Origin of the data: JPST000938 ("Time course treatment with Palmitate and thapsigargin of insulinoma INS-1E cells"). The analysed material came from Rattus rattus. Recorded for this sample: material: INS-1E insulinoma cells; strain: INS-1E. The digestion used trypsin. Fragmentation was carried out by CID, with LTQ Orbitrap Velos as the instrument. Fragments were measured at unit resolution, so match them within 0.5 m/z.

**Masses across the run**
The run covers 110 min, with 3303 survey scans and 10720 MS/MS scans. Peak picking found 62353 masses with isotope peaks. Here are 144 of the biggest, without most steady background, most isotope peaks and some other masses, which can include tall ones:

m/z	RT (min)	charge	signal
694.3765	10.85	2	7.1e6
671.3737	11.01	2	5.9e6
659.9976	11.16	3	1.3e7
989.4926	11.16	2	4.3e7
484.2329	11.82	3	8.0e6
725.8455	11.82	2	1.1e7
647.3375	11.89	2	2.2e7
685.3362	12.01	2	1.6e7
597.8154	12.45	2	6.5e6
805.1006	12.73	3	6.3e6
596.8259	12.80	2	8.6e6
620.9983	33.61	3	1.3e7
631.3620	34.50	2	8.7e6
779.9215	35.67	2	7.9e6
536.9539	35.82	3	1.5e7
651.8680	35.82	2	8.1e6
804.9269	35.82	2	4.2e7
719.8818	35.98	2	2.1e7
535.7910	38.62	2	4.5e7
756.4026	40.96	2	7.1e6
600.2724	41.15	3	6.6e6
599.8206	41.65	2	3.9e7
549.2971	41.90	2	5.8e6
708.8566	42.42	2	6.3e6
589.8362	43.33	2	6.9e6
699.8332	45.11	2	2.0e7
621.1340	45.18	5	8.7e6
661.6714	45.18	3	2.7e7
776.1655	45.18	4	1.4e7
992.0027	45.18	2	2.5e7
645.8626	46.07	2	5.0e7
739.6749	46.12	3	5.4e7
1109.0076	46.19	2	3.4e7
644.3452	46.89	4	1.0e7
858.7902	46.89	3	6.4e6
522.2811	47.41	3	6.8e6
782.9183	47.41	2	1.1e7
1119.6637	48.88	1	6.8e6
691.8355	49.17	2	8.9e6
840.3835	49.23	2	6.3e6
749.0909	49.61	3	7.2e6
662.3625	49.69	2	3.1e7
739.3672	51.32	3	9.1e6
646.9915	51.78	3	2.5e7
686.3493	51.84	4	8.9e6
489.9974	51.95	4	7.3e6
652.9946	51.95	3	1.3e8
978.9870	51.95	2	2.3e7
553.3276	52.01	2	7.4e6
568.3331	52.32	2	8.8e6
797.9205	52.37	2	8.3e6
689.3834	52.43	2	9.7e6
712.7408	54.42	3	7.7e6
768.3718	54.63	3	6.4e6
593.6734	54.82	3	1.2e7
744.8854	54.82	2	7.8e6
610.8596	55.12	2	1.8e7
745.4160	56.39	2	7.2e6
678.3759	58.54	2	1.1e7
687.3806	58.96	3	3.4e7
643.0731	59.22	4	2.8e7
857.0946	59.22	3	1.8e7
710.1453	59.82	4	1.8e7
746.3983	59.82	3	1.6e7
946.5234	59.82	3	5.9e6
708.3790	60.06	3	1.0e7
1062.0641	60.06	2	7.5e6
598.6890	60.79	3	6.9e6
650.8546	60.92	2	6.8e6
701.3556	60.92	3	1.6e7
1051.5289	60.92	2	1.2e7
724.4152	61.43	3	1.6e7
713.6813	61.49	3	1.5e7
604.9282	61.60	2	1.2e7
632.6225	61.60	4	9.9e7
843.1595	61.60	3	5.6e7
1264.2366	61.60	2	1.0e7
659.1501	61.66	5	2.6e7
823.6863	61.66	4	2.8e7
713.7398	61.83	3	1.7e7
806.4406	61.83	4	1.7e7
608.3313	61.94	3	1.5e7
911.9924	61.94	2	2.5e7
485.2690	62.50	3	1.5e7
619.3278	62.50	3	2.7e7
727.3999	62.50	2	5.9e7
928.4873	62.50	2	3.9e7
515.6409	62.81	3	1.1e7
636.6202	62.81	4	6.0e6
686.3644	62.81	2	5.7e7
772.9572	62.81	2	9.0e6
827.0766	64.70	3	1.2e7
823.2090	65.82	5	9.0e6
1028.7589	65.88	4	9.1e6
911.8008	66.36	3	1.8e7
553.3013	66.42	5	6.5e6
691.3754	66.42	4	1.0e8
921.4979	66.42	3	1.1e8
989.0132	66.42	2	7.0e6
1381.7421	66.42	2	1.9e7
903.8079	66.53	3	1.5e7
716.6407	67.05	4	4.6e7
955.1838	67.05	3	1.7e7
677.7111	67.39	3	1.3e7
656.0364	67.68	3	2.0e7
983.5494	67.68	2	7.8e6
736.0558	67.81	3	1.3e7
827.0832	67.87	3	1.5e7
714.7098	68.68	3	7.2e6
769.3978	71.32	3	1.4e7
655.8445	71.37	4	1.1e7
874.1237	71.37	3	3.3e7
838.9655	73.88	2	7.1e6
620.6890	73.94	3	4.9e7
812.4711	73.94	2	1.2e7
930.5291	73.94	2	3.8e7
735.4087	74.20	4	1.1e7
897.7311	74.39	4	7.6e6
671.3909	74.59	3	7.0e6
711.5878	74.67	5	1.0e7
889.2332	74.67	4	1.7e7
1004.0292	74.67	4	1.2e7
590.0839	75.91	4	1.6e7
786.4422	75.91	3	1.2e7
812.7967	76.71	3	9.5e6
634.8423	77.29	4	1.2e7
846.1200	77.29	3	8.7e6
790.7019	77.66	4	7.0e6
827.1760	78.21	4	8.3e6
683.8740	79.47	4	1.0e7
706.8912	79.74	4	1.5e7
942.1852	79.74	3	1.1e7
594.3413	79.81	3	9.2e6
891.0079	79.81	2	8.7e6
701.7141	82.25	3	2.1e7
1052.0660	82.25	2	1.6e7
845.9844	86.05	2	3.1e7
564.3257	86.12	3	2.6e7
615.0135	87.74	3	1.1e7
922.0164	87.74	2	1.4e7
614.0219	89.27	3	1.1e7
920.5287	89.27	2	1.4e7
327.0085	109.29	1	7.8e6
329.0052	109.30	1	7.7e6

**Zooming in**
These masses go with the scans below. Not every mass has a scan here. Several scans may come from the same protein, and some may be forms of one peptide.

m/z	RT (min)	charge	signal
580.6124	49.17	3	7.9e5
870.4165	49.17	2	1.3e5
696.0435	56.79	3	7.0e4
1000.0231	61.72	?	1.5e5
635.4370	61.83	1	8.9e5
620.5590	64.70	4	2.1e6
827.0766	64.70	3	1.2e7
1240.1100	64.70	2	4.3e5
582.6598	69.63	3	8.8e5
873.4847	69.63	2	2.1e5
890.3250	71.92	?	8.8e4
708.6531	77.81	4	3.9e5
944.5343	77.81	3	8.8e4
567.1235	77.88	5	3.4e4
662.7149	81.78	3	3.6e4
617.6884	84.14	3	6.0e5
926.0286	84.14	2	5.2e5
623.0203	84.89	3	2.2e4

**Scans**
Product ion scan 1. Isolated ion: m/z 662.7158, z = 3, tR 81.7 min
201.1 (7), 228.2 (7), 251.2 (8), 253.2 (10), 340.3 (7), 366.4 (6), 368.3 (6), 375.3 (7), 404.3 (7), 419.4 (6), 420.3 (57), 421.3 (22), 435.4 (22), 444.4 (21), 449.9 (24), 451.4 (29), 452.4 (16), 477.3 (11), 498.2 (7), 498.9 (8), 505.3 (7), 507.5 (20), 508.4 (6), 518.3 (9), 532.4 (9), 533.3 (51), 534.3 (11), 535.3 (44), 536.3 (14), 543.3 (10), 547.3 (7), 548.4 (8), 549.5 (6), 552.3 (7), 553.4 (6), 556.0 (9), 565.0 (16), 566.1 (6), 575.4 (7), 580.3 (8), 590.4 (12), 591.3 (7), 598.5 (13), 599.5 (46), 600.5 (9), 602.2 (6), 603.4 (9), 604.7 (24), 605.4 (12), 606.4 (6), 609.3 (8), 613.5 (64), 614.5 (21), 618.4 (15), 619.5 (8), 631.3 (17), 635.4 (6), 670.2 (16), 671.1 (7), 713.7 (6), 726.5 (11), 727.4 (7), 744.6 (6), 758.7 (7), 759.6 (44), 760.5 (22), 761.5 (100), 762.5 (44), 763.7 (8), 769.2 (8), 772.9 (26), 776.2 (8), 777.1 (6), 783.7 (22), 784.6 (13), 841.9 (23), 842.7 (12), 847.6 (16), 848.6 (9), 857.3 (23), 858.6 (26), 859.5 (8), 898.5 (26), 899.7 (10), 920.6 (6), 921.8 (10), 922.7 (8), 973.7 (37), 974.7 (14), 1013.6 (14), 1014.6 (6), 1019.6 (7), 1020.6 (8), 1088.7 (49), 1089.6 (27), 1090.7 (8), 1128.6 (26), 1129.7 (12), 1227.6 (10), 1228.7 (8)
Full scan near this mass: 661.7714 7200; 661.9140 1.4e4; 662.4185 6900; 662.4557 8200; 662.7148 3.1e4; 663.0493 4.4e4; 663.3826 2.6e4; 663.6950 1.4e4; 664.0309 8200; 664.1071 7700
Hits: {"[iTRAQ8plex]-DILLVN[Deamidated]DHLLNFVR": "99%"}
Source protein: Sister chromatid cohesion protein PDS5 homolog B (Pds5b, Q6TRW4, Rattus norvegicus)
Marked peaks: [(421.3, "y3"), (535.3, "y4"), (761.5, "y6"), (449.9, "y7(2+)"), (1013.6, "y8"), (507.5, "y8(2+)"), (1128.6, "y9"), (565.0, "y9(2+)"), (1227.6, "y10"), (420.3, "b1"), (533.3, "b2"), (759.6, "b4"), (858.6, "b5"), (973.7, "b6"), (1088.7, "b7"), (613.5, "b8(2+)"), (670.2, "b9(2+)"), (726.5, "b10(2+)"), (783.7, "b11(2+)"), (857.3, "b12(2+)"), (518.3, "y4-17"), (744.6, "y6-17"), (556.0, "y9-18(2+)"), (505.3, "a2"), (618.4, "a3"), (534.3, "b2 isotope"), (536.3, "y4 isotope"), (760.5, "b4 isotope"), (762.5, "y6 isotope"), (859.5, "b5 isotope"), (974.7, "b6 isotope"), (1014.6, "y8 isotope"), (1089.6, "b7 isotope"), (1129.7, "y9 isotope"), (1228.7, "y10 isotope")]

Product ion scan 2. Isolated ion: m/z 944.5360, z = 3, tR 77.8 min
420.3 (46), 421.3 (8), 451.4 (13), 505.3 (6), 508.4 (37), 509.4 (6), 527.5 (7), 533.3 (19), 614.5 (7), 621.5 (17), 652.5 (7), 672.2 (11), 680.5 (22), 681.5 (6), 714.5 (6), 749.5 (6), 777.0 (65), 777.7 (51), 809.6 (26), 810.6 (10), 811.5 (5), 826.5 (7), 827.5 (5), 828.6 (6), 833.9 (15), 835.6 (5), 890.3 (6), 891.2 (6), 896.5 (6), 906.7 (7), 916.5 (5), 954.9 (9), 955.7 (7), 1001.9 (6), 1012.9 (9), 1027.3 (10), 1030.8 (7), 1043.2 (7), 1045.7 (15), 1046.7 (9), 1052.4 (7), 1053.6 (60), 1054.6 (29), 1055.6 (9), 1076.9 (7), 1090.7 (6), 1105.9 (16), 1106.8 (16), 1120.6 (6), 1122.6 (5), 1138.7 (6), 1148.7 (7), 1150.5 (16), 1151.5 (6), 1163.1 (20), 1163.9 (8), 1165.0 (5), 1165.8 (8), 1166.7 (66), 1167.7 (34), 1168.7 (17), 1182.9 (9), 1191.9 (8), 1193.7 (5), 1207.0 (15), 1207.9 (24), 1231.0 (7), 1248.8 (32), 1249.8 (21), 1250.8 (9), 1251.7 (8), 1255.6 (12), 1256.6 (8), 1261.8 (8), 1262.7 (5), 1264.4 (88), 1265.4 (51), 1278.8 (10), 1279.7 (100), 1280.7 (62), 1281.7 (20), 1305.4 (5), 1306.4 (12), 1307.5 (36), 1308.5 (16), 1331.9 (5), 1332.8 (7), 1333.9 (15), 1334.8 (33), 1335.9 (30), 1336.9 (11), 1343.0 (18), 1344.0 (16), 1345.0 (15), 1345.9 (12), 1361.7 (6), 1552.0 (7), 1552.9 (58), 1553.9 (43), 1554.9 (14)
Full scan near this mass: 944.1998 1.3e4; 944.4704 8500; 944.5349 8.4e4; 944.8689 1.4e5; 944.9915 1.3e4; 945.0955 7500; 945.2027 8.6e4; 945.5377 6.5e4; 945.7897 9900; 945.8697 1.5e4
Hits: {"[iTRAQ8plex]-DLFEDELIPLC[Carbamidomethyl]EK[iTRAQ8plex]IGK[iTRAQ8plex]": "99%"}
Source protein: APOBEC1 complementation factor (A1cf, Q923K9, Rattus norvegicus)
Marked peaks: [(451.4, "y1"), (508.4, "y2"), (621.5, "y3"), (1182.9, "y5"), (1343.0, "y6"), (672.2, "y6(2+)"), (1552.9, "y8"), (777.0, "y8(2+)"), (833.9, "y9(2+)"), (954.9, "y11(2+)"), (1076.9, "y13(2+)"), (1150.5, "y14(2+)"), (1207.0, "y15(2+)"), (420.3, "b1"), (533.3, "b2"), (680.5, "b3"), (809.6, "b4"), (1166.7, "b7"), (1279.7, "b8"), (1163.1, "b14(2+)"), (1165.8, "y5-17"), (1261.8, "b8-18"), (505.3, "a2"), (652.5, "a3"), (1053.6, "y4 or b6"), (421.3, "b1 isotope"), (509.4, "y2 isotope"), (681.5, "b3 isotope"), (810.6, "b4 isotope"), (1167.7, "b7 isotope"), (1262.7, "b8-18 isotope"), (1280.7, "b8 isotope"), (1344.0, "y6 isotope"), (1553.9, "y8 isotope")]

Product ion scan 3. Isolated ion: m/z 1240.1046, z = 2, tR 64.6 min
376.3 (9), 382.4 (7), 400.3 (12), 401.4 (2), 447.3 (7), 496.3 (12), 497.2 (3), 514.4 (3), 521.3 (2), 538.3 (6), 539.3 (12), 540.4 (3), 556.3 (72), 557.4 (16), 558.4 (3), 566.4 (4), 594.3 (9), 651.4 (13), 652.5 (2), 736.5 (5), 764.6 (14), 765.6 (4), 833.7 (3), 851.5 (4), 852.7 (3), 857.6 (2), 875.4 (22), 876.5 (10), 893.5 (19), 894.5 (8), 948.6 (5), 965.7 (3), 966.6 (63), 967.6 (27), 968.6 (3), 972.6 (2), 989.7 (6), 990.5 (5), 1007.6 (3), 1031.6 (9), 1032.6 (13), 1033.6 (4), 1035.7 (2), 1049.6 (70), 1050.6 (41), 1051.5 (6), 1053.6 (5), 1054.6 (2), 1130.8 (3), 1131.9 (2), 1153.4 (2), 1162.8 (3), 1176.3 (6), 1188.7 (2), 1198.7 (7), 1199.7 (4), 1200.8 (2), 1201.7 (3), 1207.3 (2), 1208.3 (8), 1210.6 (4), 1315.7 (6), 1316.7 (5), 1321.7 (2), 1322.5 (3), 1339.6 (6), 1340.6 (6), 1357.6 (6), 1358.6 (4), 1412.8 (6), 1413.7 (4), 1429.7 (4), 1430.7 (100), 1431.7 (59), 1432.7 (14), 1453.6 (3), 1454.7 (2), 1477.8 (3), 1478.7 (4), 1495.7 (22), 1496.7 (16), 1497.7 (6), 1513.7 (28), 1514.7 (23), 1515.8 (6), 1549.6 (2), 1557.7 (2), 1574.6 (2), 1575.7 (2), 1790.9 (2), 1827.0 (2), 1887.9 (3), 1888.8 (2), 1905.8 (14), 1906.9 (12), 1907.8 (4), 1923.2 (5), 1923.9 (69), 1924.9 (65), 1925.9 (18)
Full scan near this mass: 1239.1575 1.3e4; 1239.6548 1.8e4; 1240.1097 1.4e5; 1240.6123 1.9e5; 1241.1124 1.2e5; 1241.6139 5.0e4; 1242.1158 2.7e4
Hits: {"[iTRAQ8plex]-AAFGISDSYVDGSSFDPQRR": "99%"}
Source protein: Serine/arginine repetitive matrix 2 (Srrm2, A0A8I6A2Y2, Rattus norvegicus)
Marked peaks: [(556.3, "y4"), (1049.6, "y9"), (1513.7, "y13"), (376.3, "b1"), (447.3, "b2"), (594.3, "b3"), (651.4, "b4"), (764.6, "b5"), (851.5, "b6"), (966.6, "b7"), (1053.6, "b8"), (1315.7, "b10"), (1430.7, "b11"), (1923.9, "b16"), (538.3, "y4-18"), (539.3, "y4-17"), (1031.6, "y9-18"), (1032.6, "y9-17"), (1495.7, "y13-18"), (948.6, "b7-18"), (1198.7, "b9-18"), (1412.8, "b11-18"), (1790.9, "b15-18"), (1905.8, "b16-18"), (566.4, "a3"), (736.5, "a5"), (540.4, "y4-17 isotope"), (557.4, "y4 isotope"), (652.5, "b4 isotope"), (765.6, "b5 isotope"), (852.7, "b6 isotope"), (967.6, "b7 isotope"), (1033.6, "y9-17 isotope"), (1050.6, "y9 isotope"), (1054.6, "b8 isotope"), (1199.7, "b9-18 isotope"), (1316.7, "b10 isotope"), (1413.7, "b11-18 isotope"), (1431.7, "b11 isotope"), (1514.7, "y13 isotope"), (1906.9, "b16-18 isotope"), (1924.9, "b16 isotope")]

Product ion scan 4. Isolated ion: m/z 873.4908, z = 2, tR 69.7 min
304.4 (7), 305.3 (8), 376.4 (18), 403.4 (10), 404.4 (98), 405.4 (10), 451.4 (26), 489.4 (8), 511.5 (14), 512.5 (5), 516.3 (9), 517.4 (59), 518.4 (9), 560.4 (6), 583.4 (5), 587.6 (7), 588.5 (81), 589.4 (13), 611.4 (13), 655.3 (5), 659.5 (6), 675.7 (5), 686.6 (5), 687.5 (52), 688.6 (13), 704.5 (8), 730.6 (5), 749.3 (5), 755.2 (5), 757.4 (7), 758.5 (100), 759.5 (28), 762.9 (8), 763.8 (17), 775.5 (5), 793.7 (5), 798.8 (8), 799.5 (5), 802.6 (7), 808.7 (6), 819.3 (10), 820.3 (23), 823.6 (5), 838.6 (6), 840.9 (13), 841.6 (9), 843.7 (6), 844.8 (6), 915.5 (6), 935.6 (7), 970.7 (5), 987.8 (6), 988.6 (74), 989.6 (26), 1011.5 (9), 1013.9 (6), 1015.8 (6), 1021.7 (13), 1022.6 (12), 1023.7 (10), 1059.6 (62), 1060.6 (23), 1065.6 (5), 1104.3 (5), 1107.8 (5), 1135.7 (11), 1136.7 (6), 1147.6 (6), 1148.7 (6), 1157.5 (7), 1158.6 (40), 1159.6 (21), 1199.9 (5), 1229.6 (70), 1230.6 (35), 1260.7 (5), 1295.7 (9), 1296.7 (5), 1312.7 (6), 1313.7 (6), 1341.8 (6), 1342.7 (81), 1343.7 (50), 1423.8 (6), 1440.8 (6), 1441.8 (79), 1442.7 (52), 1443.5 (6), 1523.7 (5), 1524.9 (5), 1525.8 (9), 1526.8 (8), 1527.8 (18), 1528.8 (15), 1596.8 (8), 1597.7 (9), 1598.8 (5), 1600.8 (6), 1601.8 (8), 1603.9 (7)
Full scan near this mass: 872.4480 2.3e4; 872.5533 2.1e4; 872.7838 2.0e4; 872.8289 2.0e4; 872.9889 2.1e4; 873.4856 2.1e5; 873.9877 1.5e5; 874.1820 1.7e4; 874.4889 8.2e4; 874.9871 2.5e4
Hits: {"[iTRAQ8plex]-VIAVADDFC[Carbamidomethyl]K[iTRAQ8plex]": "99%"}
Source protein: Echinoderm microtubule-associated protein-like 4 (Eml4, A0A0G2K2Z0, Rattus norvegicus)
Marked peaks: [(451.4, "y1"), (611.4, "y2"), (1059.6, "y6"), (1158.6, "y7"), (1229.6, "y8"), (1342.7, "y9"), (404.4, "b1"), (517.4, "b2"), (588.5, "b3"), (687.5, "b4"), (1135.7, "b8"), (1295.7, "b9"), (376.4, "a1"), (489.4, "a2"), (560.4, "a3"), (659.5, "a4"), (730.6, "a5"), (1107.8, "a8"), (758.5, "b5 or y3"), (988.6, "y5 or b7"), (405.4, "b1 isotope"), (518.4, "b2 isotope"), (589.4, "b3 isotope"), (688.6, "b4 isotope"), (1060.6, "y6 isotope"), (1136.7, "b8 isotope"), (1159.6, "y7 isotope"), (1230.6, "y8 isotope"), (1296.7, "b9 isotope"), (1343.7, "y9 isotope")]

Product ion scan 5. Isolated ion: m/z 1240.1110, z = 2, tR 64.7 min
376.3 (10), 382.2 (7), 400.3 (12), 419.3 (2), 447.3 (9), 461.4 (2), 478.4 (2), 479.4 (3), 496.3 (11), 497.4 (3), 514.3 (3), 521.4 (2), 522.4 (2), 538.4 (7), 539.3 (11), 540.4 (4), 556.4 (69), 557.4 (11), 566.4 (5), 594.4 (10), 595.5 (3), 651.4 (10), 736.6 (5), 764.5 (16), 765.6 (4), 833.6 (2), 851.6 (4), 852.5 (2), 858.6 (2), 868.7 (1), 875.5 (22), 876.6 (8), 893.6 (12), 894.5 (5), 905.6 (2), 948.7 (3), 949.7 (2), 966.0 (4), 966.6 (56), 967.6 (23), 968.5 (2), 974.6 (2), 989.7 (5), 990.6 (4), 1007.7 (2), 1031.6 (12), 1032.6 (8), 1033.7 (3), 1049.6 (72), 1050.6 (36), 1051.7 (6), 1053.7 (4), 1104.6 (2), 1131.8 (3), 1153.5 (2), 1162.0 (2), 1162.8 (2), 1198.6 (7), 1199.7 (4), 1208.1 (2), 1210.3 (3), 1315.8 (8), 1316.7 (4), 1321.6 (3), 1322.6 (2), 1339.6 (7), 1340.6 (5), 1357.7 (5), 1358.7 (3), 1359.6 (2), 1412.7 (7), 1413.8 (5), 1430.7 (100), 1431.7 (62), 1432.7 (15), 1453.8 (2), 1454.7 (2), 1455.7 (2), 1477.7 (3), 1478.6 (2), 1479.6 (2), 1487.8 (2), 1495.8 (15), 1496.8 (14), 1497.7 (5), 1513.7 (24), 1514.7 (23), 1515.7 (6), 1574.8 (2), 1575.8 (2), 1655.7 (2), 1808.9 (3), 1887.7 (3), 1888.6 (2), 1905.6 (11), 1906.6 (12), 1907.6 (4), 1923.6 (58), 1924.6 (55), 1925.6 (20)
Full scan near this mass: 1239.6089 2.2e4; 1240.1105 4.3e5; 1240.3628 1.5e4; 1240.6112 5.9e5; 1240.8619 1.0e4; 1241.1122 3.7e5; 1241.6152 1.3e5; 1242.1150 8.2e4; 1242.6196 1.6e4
Same precursor as scan 3 and at about the same time. The peaks in common include scan 3's b5, b6, b7, b10, b11, y4, y9 and y13.
Hits: {"[iTRAQ8plex]-AAFGISDSYVDGSSFDPQRR": "99%"}
Source protein: Serine/arginine repetitive matrix 2 (Srrm2, A0A8I6A2Y2, Rattus norvegicus)
Marked peaks: [(556.4, "y4"), (1049.6, "y9"), (1513.7, "y13"), (376.3, "b1"), (447.3, "b2"), (594.4, "b3"), (651.4, "b4"), (764.5, "b5"), (851.6, "b6"), (966.6, "b7"), (1315.8, "b10"), (1430.7, "b11"), (1487.8, "b12"), (1574.8, "b13"), (1808.9, "b15"), (538.4, "y4-18"), (539.3, "y4-17"), (1031.6, "y9-18"), (1495.8, "y13-18"), (833.6, "b6-18"), (948.7, "b7-18"), (1198.6, "b9-18"), (1412.7, "b11-18"), (419.3, "a2"), (566.4, "a3"), (736.6, "a5"), (540.4, "y4-17 isotope"), (557.4, "y4 isotope"), (595.5, "b3 isotope"), (765.6, "b5 isotope"), (852.5, "b6 isotope"), (949.7, "b7-18 isotope"), (967.6, "b7 isotope"), (1032.6, "y9-18 isotope"), (1050.6, "y9 isotope"), (1316.7, "b10 isotope"), (1413.8, "b11-18 isotope"), (1431.7, "b11 isotope"), (1514.7, "y13 isotope"), (1575.8, "b13 isotope")]

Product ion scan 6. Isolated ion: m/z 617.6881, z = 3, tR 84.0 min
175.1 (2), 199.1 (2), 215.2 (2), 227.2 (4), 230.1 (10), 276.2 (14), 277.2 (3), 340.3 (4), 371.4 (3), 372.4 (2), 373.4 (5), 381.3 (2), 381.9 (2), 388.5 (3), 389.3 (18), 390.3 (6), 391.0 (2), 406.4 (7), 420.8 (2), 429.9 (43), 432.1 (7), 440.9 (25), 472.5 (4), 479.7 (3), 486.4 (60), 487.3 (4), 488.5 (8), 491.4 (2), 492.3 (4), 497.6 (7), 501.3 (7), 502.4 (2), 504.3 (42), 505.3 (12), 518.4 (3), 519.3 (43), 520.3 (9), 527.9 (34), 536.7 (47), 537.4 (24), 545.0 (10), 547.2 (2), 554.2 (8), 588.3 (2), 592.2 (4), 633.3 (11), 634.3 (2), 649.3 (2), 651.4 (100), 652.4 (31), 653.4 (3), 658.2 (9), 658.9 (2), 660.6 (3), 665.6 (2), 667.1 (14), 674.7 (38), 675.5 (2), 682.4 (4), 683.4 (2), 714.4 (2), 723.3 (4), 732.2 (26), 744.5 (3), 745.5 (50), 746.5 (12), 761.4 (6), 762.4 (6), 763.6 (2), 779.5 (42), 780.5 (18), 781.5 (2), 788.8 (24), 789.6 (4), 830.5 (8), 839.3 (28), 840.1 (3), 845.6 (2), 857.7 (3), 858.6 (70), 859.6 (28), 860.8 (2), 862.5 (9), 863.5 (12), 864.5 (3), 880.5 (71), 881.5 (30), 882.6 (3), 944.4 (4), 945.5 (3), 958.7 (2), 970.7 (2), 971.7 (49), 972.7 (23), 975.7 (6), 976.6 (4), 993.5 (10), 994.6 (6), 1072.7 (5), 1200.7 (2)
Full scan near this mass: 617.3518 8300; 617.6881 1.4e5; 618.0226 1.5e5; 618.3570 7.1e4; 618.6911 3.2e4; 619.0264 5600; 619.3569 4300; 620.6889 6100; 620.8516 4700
Hits: {"[iTRAQ8plex]-TLPELITQFDLTR": "99%"}
Source protein: Nondiscriminating glutamyl-tRNA synthetase EARS2, mitochondrial (Ears2, M0RAI4, Rattus norvegicus)
Marked peaks: [(175.1, "y1"), (276.2, "y2"), (389.3, "y3"), (504.3, "y4"), (651.4, "y5"), (779.5, "y6"), (880.5, "y7"), (440.9, "y7(2+)"), (993.5, "y8"), (667.1, "y11(2+)"), (406.4, "b1"), (519.3, "b2"), (745.5, "b4"), (858.6, "b5"), (429.9, "b5(2+)"), (971.7, "b6"), (486.4, "b6(2+)"), (1072.7, "b7"), (536.7, "b7(2+)"), (1200.7, "b8"), (674.7, "b9(2+)"), (732.2, "b10(2+)"), (788.8, "b11(2+)"), (839.3, "b12(2+)"), (371.4, "y3-18"), (633.3, "y5-18"), (761.4, "y6-18"), (862.5, "y7-18"), (863.5, "y7-17"), (545.0, "y9-18(2+)"), (527.9, "b7-18(2+)"), (491.4, "a2"), (505.3, "y4 isotope"), (520.3, "b2 isotope"), (634.3, "y5-18 isotope"), (652.4, "y5 isotope"), (746.5, "b4 isotope"), (780.5, "y6 isotope"), (859.6, "b5 isotope"), (864.5, "y7-17 isotope"), (881.5, "y7 isotope"), (972.7, "b6 isotope"), (994.6, "y8 isotope")]

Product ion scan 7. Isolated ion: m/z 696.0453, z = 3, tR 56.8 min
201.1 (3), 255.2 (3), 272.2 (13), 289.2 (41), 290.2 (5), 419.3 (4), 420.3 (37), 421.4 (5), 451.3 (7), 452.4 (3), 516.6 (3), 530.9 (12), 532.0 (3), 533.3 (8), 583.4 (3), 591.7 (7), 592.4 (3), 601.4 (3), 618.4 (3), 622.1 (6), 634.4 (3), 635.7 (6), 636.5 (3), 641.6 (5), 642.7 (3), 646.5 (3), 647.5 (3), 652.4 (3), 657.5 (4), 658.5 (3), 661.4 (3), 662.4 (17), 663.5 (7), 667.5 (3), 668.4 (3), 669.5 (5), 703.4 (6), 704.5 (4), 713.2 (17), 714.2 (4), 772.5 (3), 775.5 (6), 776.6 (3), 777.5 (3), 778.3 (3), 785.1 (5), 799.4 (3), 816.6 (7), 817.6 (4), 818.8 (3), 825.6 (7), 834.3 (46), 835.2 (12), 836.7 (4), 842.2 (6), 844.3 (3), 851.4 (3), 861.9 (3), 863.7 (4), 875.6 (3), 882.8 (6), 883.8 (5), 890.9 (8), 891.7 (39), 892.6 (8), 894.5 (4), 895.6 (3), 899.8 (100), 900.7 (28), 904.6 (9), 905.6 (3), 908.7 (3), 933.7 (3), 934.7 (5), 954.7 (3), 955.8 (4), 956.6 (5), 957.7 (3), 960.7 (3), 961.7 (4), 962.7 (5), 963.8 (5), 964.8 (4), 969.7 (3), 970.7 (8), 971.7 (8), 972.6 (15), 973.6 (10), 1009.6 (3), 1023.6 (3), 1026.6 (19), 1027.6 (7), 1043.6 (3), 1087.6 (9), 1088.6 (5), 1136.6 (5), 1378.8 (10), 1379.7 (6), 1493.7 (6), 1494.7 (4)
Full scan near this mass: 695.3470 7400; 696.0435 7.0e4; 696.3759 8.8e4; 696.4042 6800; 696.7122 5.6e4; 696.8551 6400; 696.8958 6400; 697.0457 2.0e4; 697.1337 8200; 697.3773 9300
Hits: {"[iTRAQ8plex]-DLEIERPILGQNDNR": "99%"}
Source protein: Protein NDRG3 (Ndrg3, Q6AYR2, Rattus norvegicus)
Marked peaks: [(289.2, "y2"), (646.5, "y5"), (703.4, "y6"), (816.6, "y7"), (1026.6, "y9"), (713.2, "y12(2+)"), (777.5, "y13(2+)"), (834.3, "y14(2+)"), (420.3, "b1"), (533.3, "b2"), (662.4, "b3"), (775.5, "b4"), (904.6, "b5"), (530.9, "b6(2+)"), (785.1, "b11(2+)"), (899.8, "b13(2+)"), (956.6, "b14(2+)"), (272.2, "y2-17"), (1043.6, "b6-17"), (890.9, "b13-18(2+) or b13-17(2+)"), (421.4, "b1 isotope"), (663.5, "b3 isotope"), (776.6, "b4 isotope"), (817.6, "y7 isotope"), (905.6, "b5 isotope"), (1027.6, "y9 isotope")]

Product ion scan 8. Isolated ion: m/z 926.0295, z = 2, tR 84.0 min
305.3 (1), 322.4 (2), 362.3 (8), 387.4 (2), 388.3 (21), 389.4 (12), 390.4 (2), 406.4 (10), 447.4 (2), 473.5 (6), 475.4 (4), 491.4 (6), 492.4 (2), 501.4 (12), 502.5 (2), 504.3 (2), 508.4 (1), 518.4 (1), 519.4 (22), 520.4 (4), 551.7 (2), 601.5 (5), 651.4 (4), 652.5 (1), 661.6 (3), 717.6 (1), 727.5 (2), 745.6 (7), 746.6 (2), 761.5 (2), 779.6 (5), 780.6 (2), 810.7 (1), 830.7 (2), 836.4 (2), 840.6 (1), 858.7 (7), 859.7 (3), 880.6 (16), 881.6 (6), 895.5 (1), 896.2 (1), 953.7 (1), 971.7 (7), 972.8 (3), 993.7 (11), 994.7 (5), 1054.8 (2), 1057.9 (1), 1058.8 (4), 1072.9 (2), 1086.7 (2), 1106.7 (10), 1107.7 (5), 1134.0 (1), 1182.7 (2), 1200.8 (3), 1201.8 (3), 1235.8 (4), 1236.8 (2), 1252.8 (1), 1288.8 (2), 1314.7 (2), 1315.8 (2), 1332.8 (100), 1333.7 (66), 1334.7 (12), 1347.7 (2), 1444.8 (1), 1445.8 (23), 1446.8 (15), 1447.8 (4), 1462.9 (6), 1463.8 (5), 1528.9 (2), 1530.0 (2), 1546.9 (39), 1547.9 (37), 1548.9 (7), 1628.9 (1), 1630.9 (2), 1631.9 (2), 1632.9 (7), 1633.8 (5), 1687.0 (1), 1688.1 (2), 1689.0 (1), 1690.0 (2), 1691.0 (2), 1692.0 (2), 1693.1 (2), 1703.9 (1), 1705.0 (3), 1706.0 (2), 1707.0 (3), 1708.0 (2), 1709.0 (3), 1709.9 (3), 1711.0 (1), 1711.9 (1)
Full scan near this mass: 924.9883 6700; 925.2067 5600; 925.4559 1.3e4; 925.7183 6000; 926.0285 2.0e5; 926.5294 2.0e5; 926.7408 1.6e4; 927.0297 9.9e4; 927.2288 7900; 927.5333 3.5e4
Same neutral mass as scan 6, at another charge and at about the same time. Shared peaks include scan 6's b5, b6, b8, y3, y5, y6, y7 and y8.
Hits: {"[iTRAQ8plex]-TLPELITQFDLTR": "99%"}
Source protein: Nondiscriminating glutamyl-tRNA synthetase EARS2, mitochondrial (Ears2, M0RAI4, Rattus norvegicus)
Marked peaks: [(389.4, "y3"), (651.4, "y5"), (779.6, "y6"), (880.6, "y7"), (993.7, "y8"), (1106.7, "y9"), (1235.8, "y10"), (1332.8, "y11"), (406.4, "b1"), (519.4, "b2"), (745.6, "b4"), (858.7, "b5"), (971.7, "b6"), (1200.8, "b8"), (1462.9, "b10"), (1314.7, "y11-18"), (501.4, "b2-18"), (491.4, "a2"), (830.7, "a5"), (1445.8, "y12 or b10-17"), (390.4, "y3 isotope"), (502.5, "b2-18 isotope"), (520.4, "b2 isotope"), (652.5, "y5 isotope"), (746.6, "b4 isotope"), (780.6, "y6 isotope"), (859.7, "b5 isotope"), (881.6, "y7 isotope"), (972.8, "b6 isotope"), (994.7, "y8 isotope"), (1107.7, "y9 isotope"), (1201.8, "b8 isotope"), (1236.8, "y10 isotope"), (1333.7, "y11 isotope"), (1463.8, "b10 isotope")]

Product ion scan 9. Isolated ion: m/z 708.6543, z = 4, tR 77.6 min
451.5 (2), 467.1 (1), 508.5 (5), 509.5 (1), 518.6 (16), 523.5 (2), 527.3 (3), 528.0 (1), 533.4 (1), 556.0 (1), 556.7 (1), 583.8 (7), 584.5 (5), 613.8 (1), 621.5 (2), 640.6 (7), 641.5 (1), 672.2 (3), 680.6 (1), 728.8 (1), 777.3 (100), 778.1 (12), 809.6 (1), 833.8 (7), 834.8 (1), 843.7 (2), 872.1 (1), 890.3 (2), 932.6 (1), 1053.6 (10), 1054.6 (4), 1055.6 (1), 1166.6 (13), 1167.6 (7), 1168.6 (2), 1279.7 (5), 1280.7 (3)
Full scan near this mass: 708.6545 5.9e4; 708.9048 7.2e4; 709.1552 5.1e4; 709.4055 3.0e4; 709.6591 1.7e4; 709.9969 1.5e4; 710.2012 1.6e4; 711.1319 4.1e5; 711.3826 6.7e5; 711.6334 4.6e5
Same neutral mass as scan 2, at another charge and at about the same time. Shared peaks include that scan's b7, b8, y2, y3, y6(2+), y8(2+) and y9(2+).
Hits: {"[iTRAQ8plex]-DLFEDELIPLC[Carbamidomethyl]EK[iTRAQ8plex]IGK[iTRAQ8plex]": "99%"}
Source protein: APOBEC1 complementation factor (A1cf, Q923K9, Rattus norvegicus)
Marked peaks: [(508.5, "y2"), (621.5, "y3"), (672.2, "y6(2+)"), (777.3, "y8(2+)"), (833.8, "y9(2+)"), (1053.6, "b6"), (1166.6, "b7"), (1279.7, "b8"), (640.6, "b8(2+)"), (509.5, "y2 isotope"), (1054.6, "b6 isotope"), (1167.6, "b7 isotope"), (1280.7, "b8 isotope")]

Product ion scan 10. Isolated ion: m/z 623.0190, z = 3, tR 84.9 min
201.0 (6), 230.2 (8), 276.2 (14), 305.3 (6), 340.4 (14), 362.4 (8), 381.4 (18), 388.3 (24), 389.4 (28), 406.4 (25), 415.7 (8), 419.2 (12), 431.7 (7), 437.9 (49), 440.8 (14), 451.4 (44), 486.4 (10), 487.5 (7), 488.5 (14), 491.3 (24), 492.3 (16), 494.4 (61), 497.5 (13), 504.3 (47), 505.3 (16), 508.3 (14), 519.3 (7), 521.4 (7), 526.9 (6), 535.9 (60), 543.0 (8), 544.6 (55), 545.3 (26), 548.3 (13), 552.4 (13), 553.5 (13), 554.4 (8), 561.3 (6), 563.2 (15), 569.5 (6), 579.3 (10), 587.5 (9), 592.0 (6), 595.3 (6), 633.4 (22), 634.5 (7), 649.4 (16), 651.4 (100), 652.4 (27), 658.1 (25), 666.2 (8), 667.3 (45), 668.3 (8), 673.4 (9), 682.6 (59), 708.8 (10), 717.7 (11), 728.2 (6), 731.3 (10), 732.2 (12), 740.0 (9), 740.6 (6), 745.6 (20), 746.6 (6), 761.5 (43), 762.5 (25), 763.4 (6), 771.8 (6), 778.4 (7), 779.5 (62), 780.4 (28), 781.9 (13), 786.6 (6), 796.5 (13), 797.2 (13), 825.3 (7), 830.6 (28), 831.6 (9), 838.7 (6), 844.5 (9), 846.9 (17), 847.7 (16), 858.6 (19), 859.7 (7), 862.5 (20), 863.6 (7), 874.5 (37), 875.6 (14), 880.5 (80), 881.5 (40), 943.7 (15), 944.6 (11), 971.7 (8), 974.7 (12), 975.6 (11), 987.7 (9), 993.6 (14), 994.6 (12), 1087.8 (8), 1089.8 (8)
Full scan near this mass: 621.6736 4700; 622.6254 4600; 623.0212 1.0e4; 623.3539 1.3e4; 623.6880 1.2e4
Compared with scan 8, the neutral mass is about 15.99 Da heavier. The peaks in common include that scan's b1, b2, y3, y5, y6, y7 and y8. Moved by the same mass: scan 8's b4 to 761.5, b5 to 874.5, b6 to 987.7.
Hits: {"[iTRAQ8plex]-TLP[Oxidation]ELITQFDLTR": "70%"}
Source protein: Nondiscriminating glutamyl-tRNA synthetase EARS2, mitochondrial (Ears2, M0RAI4, Rattus norvegicus), if the peptide is right
Marked peaks: [(276.2, "y2"), (389.4, "y3"), (504.3, "y4"), (651.4, "y5"), (779.5, "y6"), (880.5, "y7"), (440.8, "y7(2+)"), (993.6, "y8"), (497.5, "y8(2+)"), (406.4, "b1"), (519.3, "b2"), (761.5, "b4"), (874.5, "b5"), (437.9, "b5(2+)"), (987.7, "b6"), (494.4, "b6(2+)"), (682.6, "b9(2+)"), (740.0, "b10(2+)"), (796.5, "b11(2+)"), (535.9, "b7-18(2+)"), (381.4, "y6-18(2+) or b4(2+)"), (505.3, "y4 isotope"), (652.4, "y5 isotope"), (762.5, "b4 isotope"), (780.4, "y6 isotope"), (875.6, "b5 isotope"), (881.5, "y7 isotope")]

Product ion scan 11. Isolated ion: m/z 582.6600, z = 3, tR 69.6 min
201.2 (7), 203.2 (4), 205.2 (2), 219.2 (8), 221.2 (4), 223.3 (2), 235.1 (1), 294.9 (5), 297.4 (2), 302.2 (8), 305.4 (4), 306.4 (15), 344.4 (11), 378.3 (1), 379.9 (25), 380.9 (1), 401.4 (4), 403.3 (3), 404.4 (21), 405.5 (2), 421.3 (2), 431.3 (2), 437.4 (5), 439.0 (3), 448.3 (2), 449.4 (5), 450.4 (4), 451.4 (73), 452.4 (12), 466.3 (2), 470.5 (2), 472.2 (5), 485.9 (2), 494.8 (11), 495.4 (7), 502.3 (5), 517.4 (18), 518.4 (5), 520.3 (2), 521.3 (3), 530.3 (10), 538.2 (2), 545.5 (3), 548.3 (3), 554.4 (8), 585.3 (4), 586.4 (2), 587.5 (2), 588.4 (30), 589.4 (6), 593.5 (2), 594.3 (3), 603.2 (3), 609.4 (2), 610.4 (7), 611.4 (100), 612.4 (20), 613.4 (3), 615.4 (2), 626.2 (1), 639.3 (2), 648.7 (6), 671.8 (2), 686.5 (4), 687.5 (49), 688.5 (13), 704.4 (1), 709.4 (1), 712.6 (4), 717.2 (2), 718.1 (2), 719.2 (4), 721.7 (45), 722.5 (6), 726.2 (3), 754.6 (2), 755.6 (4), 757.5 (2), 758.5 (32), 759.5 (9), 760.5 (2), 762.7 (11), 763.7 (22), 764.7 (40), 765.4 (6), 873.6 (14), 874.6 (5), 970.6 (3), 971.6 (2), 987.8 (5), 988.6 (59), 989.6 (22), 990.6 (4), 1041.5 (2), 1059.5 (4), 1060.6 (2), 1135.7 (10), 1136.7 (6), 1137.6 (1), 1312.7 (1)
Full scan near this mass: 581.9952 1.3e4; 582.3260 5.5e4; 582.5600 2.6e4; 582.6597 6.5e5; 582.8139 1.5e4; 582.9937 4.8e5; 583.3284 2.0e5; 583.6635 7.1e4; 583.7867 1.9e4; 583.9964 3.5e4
The same neutral mass as scan 4, at another charge and at about the same time. The peaks in common include scan 4's b1, b2, b3, b4, b8, y1, y2 and y6.
Hits: {"[iTRAQ8plex]-VIAVADDFC[Carbamidomethyl]K[iTRAQ8plex]": "99%"}
Source protein: Echinoderm microtubule-associated protein-like 4 (Eml4, A0A0G2K2Z0, Rattus norvegicus)
Marked peaks: [(451.4, "y1"), (611.4, "y2"), (306.4, "y2(2+)"), (758.5, "y3"), (1059.5, "y6"), (530.3, "y6(2+)"), (615.4, "y8(2+)"), (404.4, "b1"), (517.4, "b2"), (588.4, "b3"), (687.5, "b4"), (344.4, "b4(2+)"), (988.6, "b7"), (1135.7, "b8"), (594.3, "y2-17"), (379.9, "b5(2+) or y3(2+)"), (494.8, "y5(2+) or b7(2+)"), (873.6, "b6 or y4"), (405.5, "b1 isotope"), (452.4, "y1 isotope"), (518.4, "b2 isotope"), (589.4, "b3 isotope"), (612.4, "y2 isotope"), (688.5, "b4 isotope"), (759.5, "y3 isotope"), (989.6, "b7 isotope"), (1060.6, "y6 isotope"), (1136.7, "b8 isotope")]

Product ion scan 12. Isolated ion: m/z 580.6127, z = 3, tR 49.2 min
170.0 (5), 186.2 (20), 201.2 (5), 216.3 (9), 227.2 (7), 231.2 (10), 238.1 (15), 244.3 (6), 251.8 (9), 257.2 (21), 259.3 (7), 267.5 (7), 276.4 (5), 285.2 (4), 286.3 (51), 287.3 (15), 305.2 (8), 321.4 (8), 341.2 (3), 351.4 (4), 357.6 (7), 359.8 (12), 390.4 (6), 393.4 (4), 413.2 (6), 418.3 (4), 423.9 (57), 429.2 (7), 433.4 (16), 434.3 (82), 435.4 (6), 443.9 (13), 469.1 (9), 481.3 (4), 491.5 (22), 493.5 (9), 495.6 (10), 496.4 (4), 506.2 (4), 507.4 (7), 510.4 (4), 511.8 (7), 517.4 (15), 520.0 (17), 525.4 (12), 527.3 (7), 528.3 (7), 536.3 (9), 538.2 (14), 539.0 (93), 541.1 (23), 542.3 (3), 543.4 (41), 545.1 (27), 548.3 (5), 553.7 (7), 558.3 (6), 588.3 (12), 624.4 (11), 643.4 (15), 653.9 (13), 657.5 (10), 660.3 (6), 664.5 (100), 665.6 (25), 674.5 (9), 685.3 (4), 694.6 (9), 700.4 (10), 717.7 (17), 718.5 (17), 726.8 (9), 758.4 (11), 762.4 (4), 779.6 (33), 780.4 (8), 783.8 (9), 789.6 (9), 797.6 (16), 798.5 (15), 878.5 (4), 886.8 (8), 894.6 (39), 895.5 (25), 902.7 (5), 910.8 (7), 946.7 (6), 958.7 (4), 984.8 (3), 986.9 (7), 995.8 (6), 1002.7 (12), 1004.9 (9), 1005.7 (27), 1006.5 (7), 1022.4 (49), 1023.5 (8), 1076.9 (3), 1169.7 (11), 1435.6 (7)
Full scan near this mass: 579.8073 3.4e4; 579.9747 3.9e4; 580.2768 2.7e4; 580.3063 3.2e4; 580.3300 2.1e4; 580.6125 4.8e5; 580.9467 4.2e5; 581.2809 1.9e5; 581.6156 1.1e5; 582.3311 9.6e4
Hits: {"[iTRAQ8plex]-EHFQDDVFNER": "99%"}
Source protein: Nicotinamide phosphoribosyltransferase (Nampt, Q80Z29, Rattus norvegicus)
Marked peaks: [(418.3, "y3"), (664.5, "y5"), (779.6, "y6"), (390.4, "y6(2+)"), (894.6, "y7"), (1022.4, "y8"), (511.8, "y8(2+)"), (1169.7, "y9"), (653.9, "y10(2+)"), (434.3, "b1"), (359.8, "b3(2+)"), (423.9, "b4(2+)"), (481.3, "b5(2+)"), (539.0, "b6(2+)"), (588.3, "b7(2+)"), (783.8, "b10(2+)"), (548.3, "y4-17"), (762.4, "y6-17"), (543.4, "a2"), (286.3, "b2(2+) or y2-18"), (435.4, "b1 isotope"), (665.6, "y5 isotope"), (780.4, "y6 isotope"), (895.5, "y7 isotope"), (1023.5, "y8 isotope")]

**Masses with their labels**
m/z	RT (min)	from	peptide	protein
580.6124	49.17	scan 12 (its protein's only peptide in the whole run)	[iTRAQ8plex]-EHFQDDVFNER	Nampt (rests on one peptide)
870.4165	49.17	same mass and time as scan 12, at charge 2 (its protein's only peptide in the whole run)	[iTRAQ8plex]-EHFQDDVFNER	Nampt (rests on one peptide)
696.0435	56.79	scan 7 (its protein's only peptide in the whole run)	[iTRAQ8plex]-DLEIERPILGQNDNR	Ndrg3 (rests on one peptide)
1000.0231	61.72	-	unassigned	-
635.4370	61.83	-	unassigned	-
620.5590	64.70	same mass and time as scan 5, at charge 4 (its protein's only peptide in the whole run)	[iTRAQ8plex]-AAFGISDSYVDGSSFDPQRR	Srrm2 (rests on one peptide)
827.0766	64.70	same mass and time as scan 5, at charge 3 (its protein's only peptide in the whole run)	[iTRAQ8plex]-AAFGISDSYVDGSSFDPQRR	Srrm2 (rests on one peptide)
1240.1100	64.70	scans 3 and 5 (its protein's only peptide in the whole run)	[iTRAQ8plex]-AAFGISDSYVDGSSFDPQRR	Srrm2 (rests on one peptide)
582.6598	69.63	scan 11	[iTRAQ8plex]-VIAVADDFC[Carbamidomethyl]K[iTRAQ8plex]	Eml4
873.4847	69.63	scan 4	[iTRAQ8plex]-VIAVADDFC[Carbamidomethyl]K[iTRAQ8plex]	Eml4
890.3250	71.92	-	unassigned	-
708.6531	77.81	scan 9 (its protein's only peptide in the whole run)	[iTRAQ8plex]-DLFEDELIPLC[Carbamidomethyl]EK[iTRAQ8plex]IGK[iTRAQ8plex]	A1cf (rests on one peptide)
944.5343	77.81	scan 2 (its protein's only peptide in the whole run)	[iTRAQ8plex]-DLFEDELIPLC[Carbamidomethyl]EK[iTRAQ8plex]IGK[iTRAQ8plex]	A1cf (rests on one peptide)
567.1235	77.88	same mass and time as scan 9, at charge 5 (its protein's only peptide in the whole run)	[iTRAQ8plex]-DLFEDELIPLC[Carbamidomethyl]EK[iTRAQ8plex]IGK[iTRAQ8plex]	A1cf (rests on one peptide)
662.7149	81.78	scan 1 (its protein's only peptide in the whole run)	[iTRAQ8plex]-DILLVN[Deamidated]DHLLNFVR	Pds5b (rests on one peptide)
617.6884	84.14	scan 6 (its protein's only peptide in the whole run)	[iTRAQ8plex]-TLPELITQFDLTR	Ears2 (rests on one peptide)
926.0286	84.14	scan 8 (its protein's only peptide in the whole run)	[iTRAQ8plex]-TLPELITQFDLTR	Ears2 (rests on one peptide)
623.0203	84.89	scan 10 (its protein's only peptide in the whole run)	[iTRAQ8plex]-TLP[Oxidation]ELITQFDLTR (uncertain)	Ears2, if the peptide is right (rests on one peptide)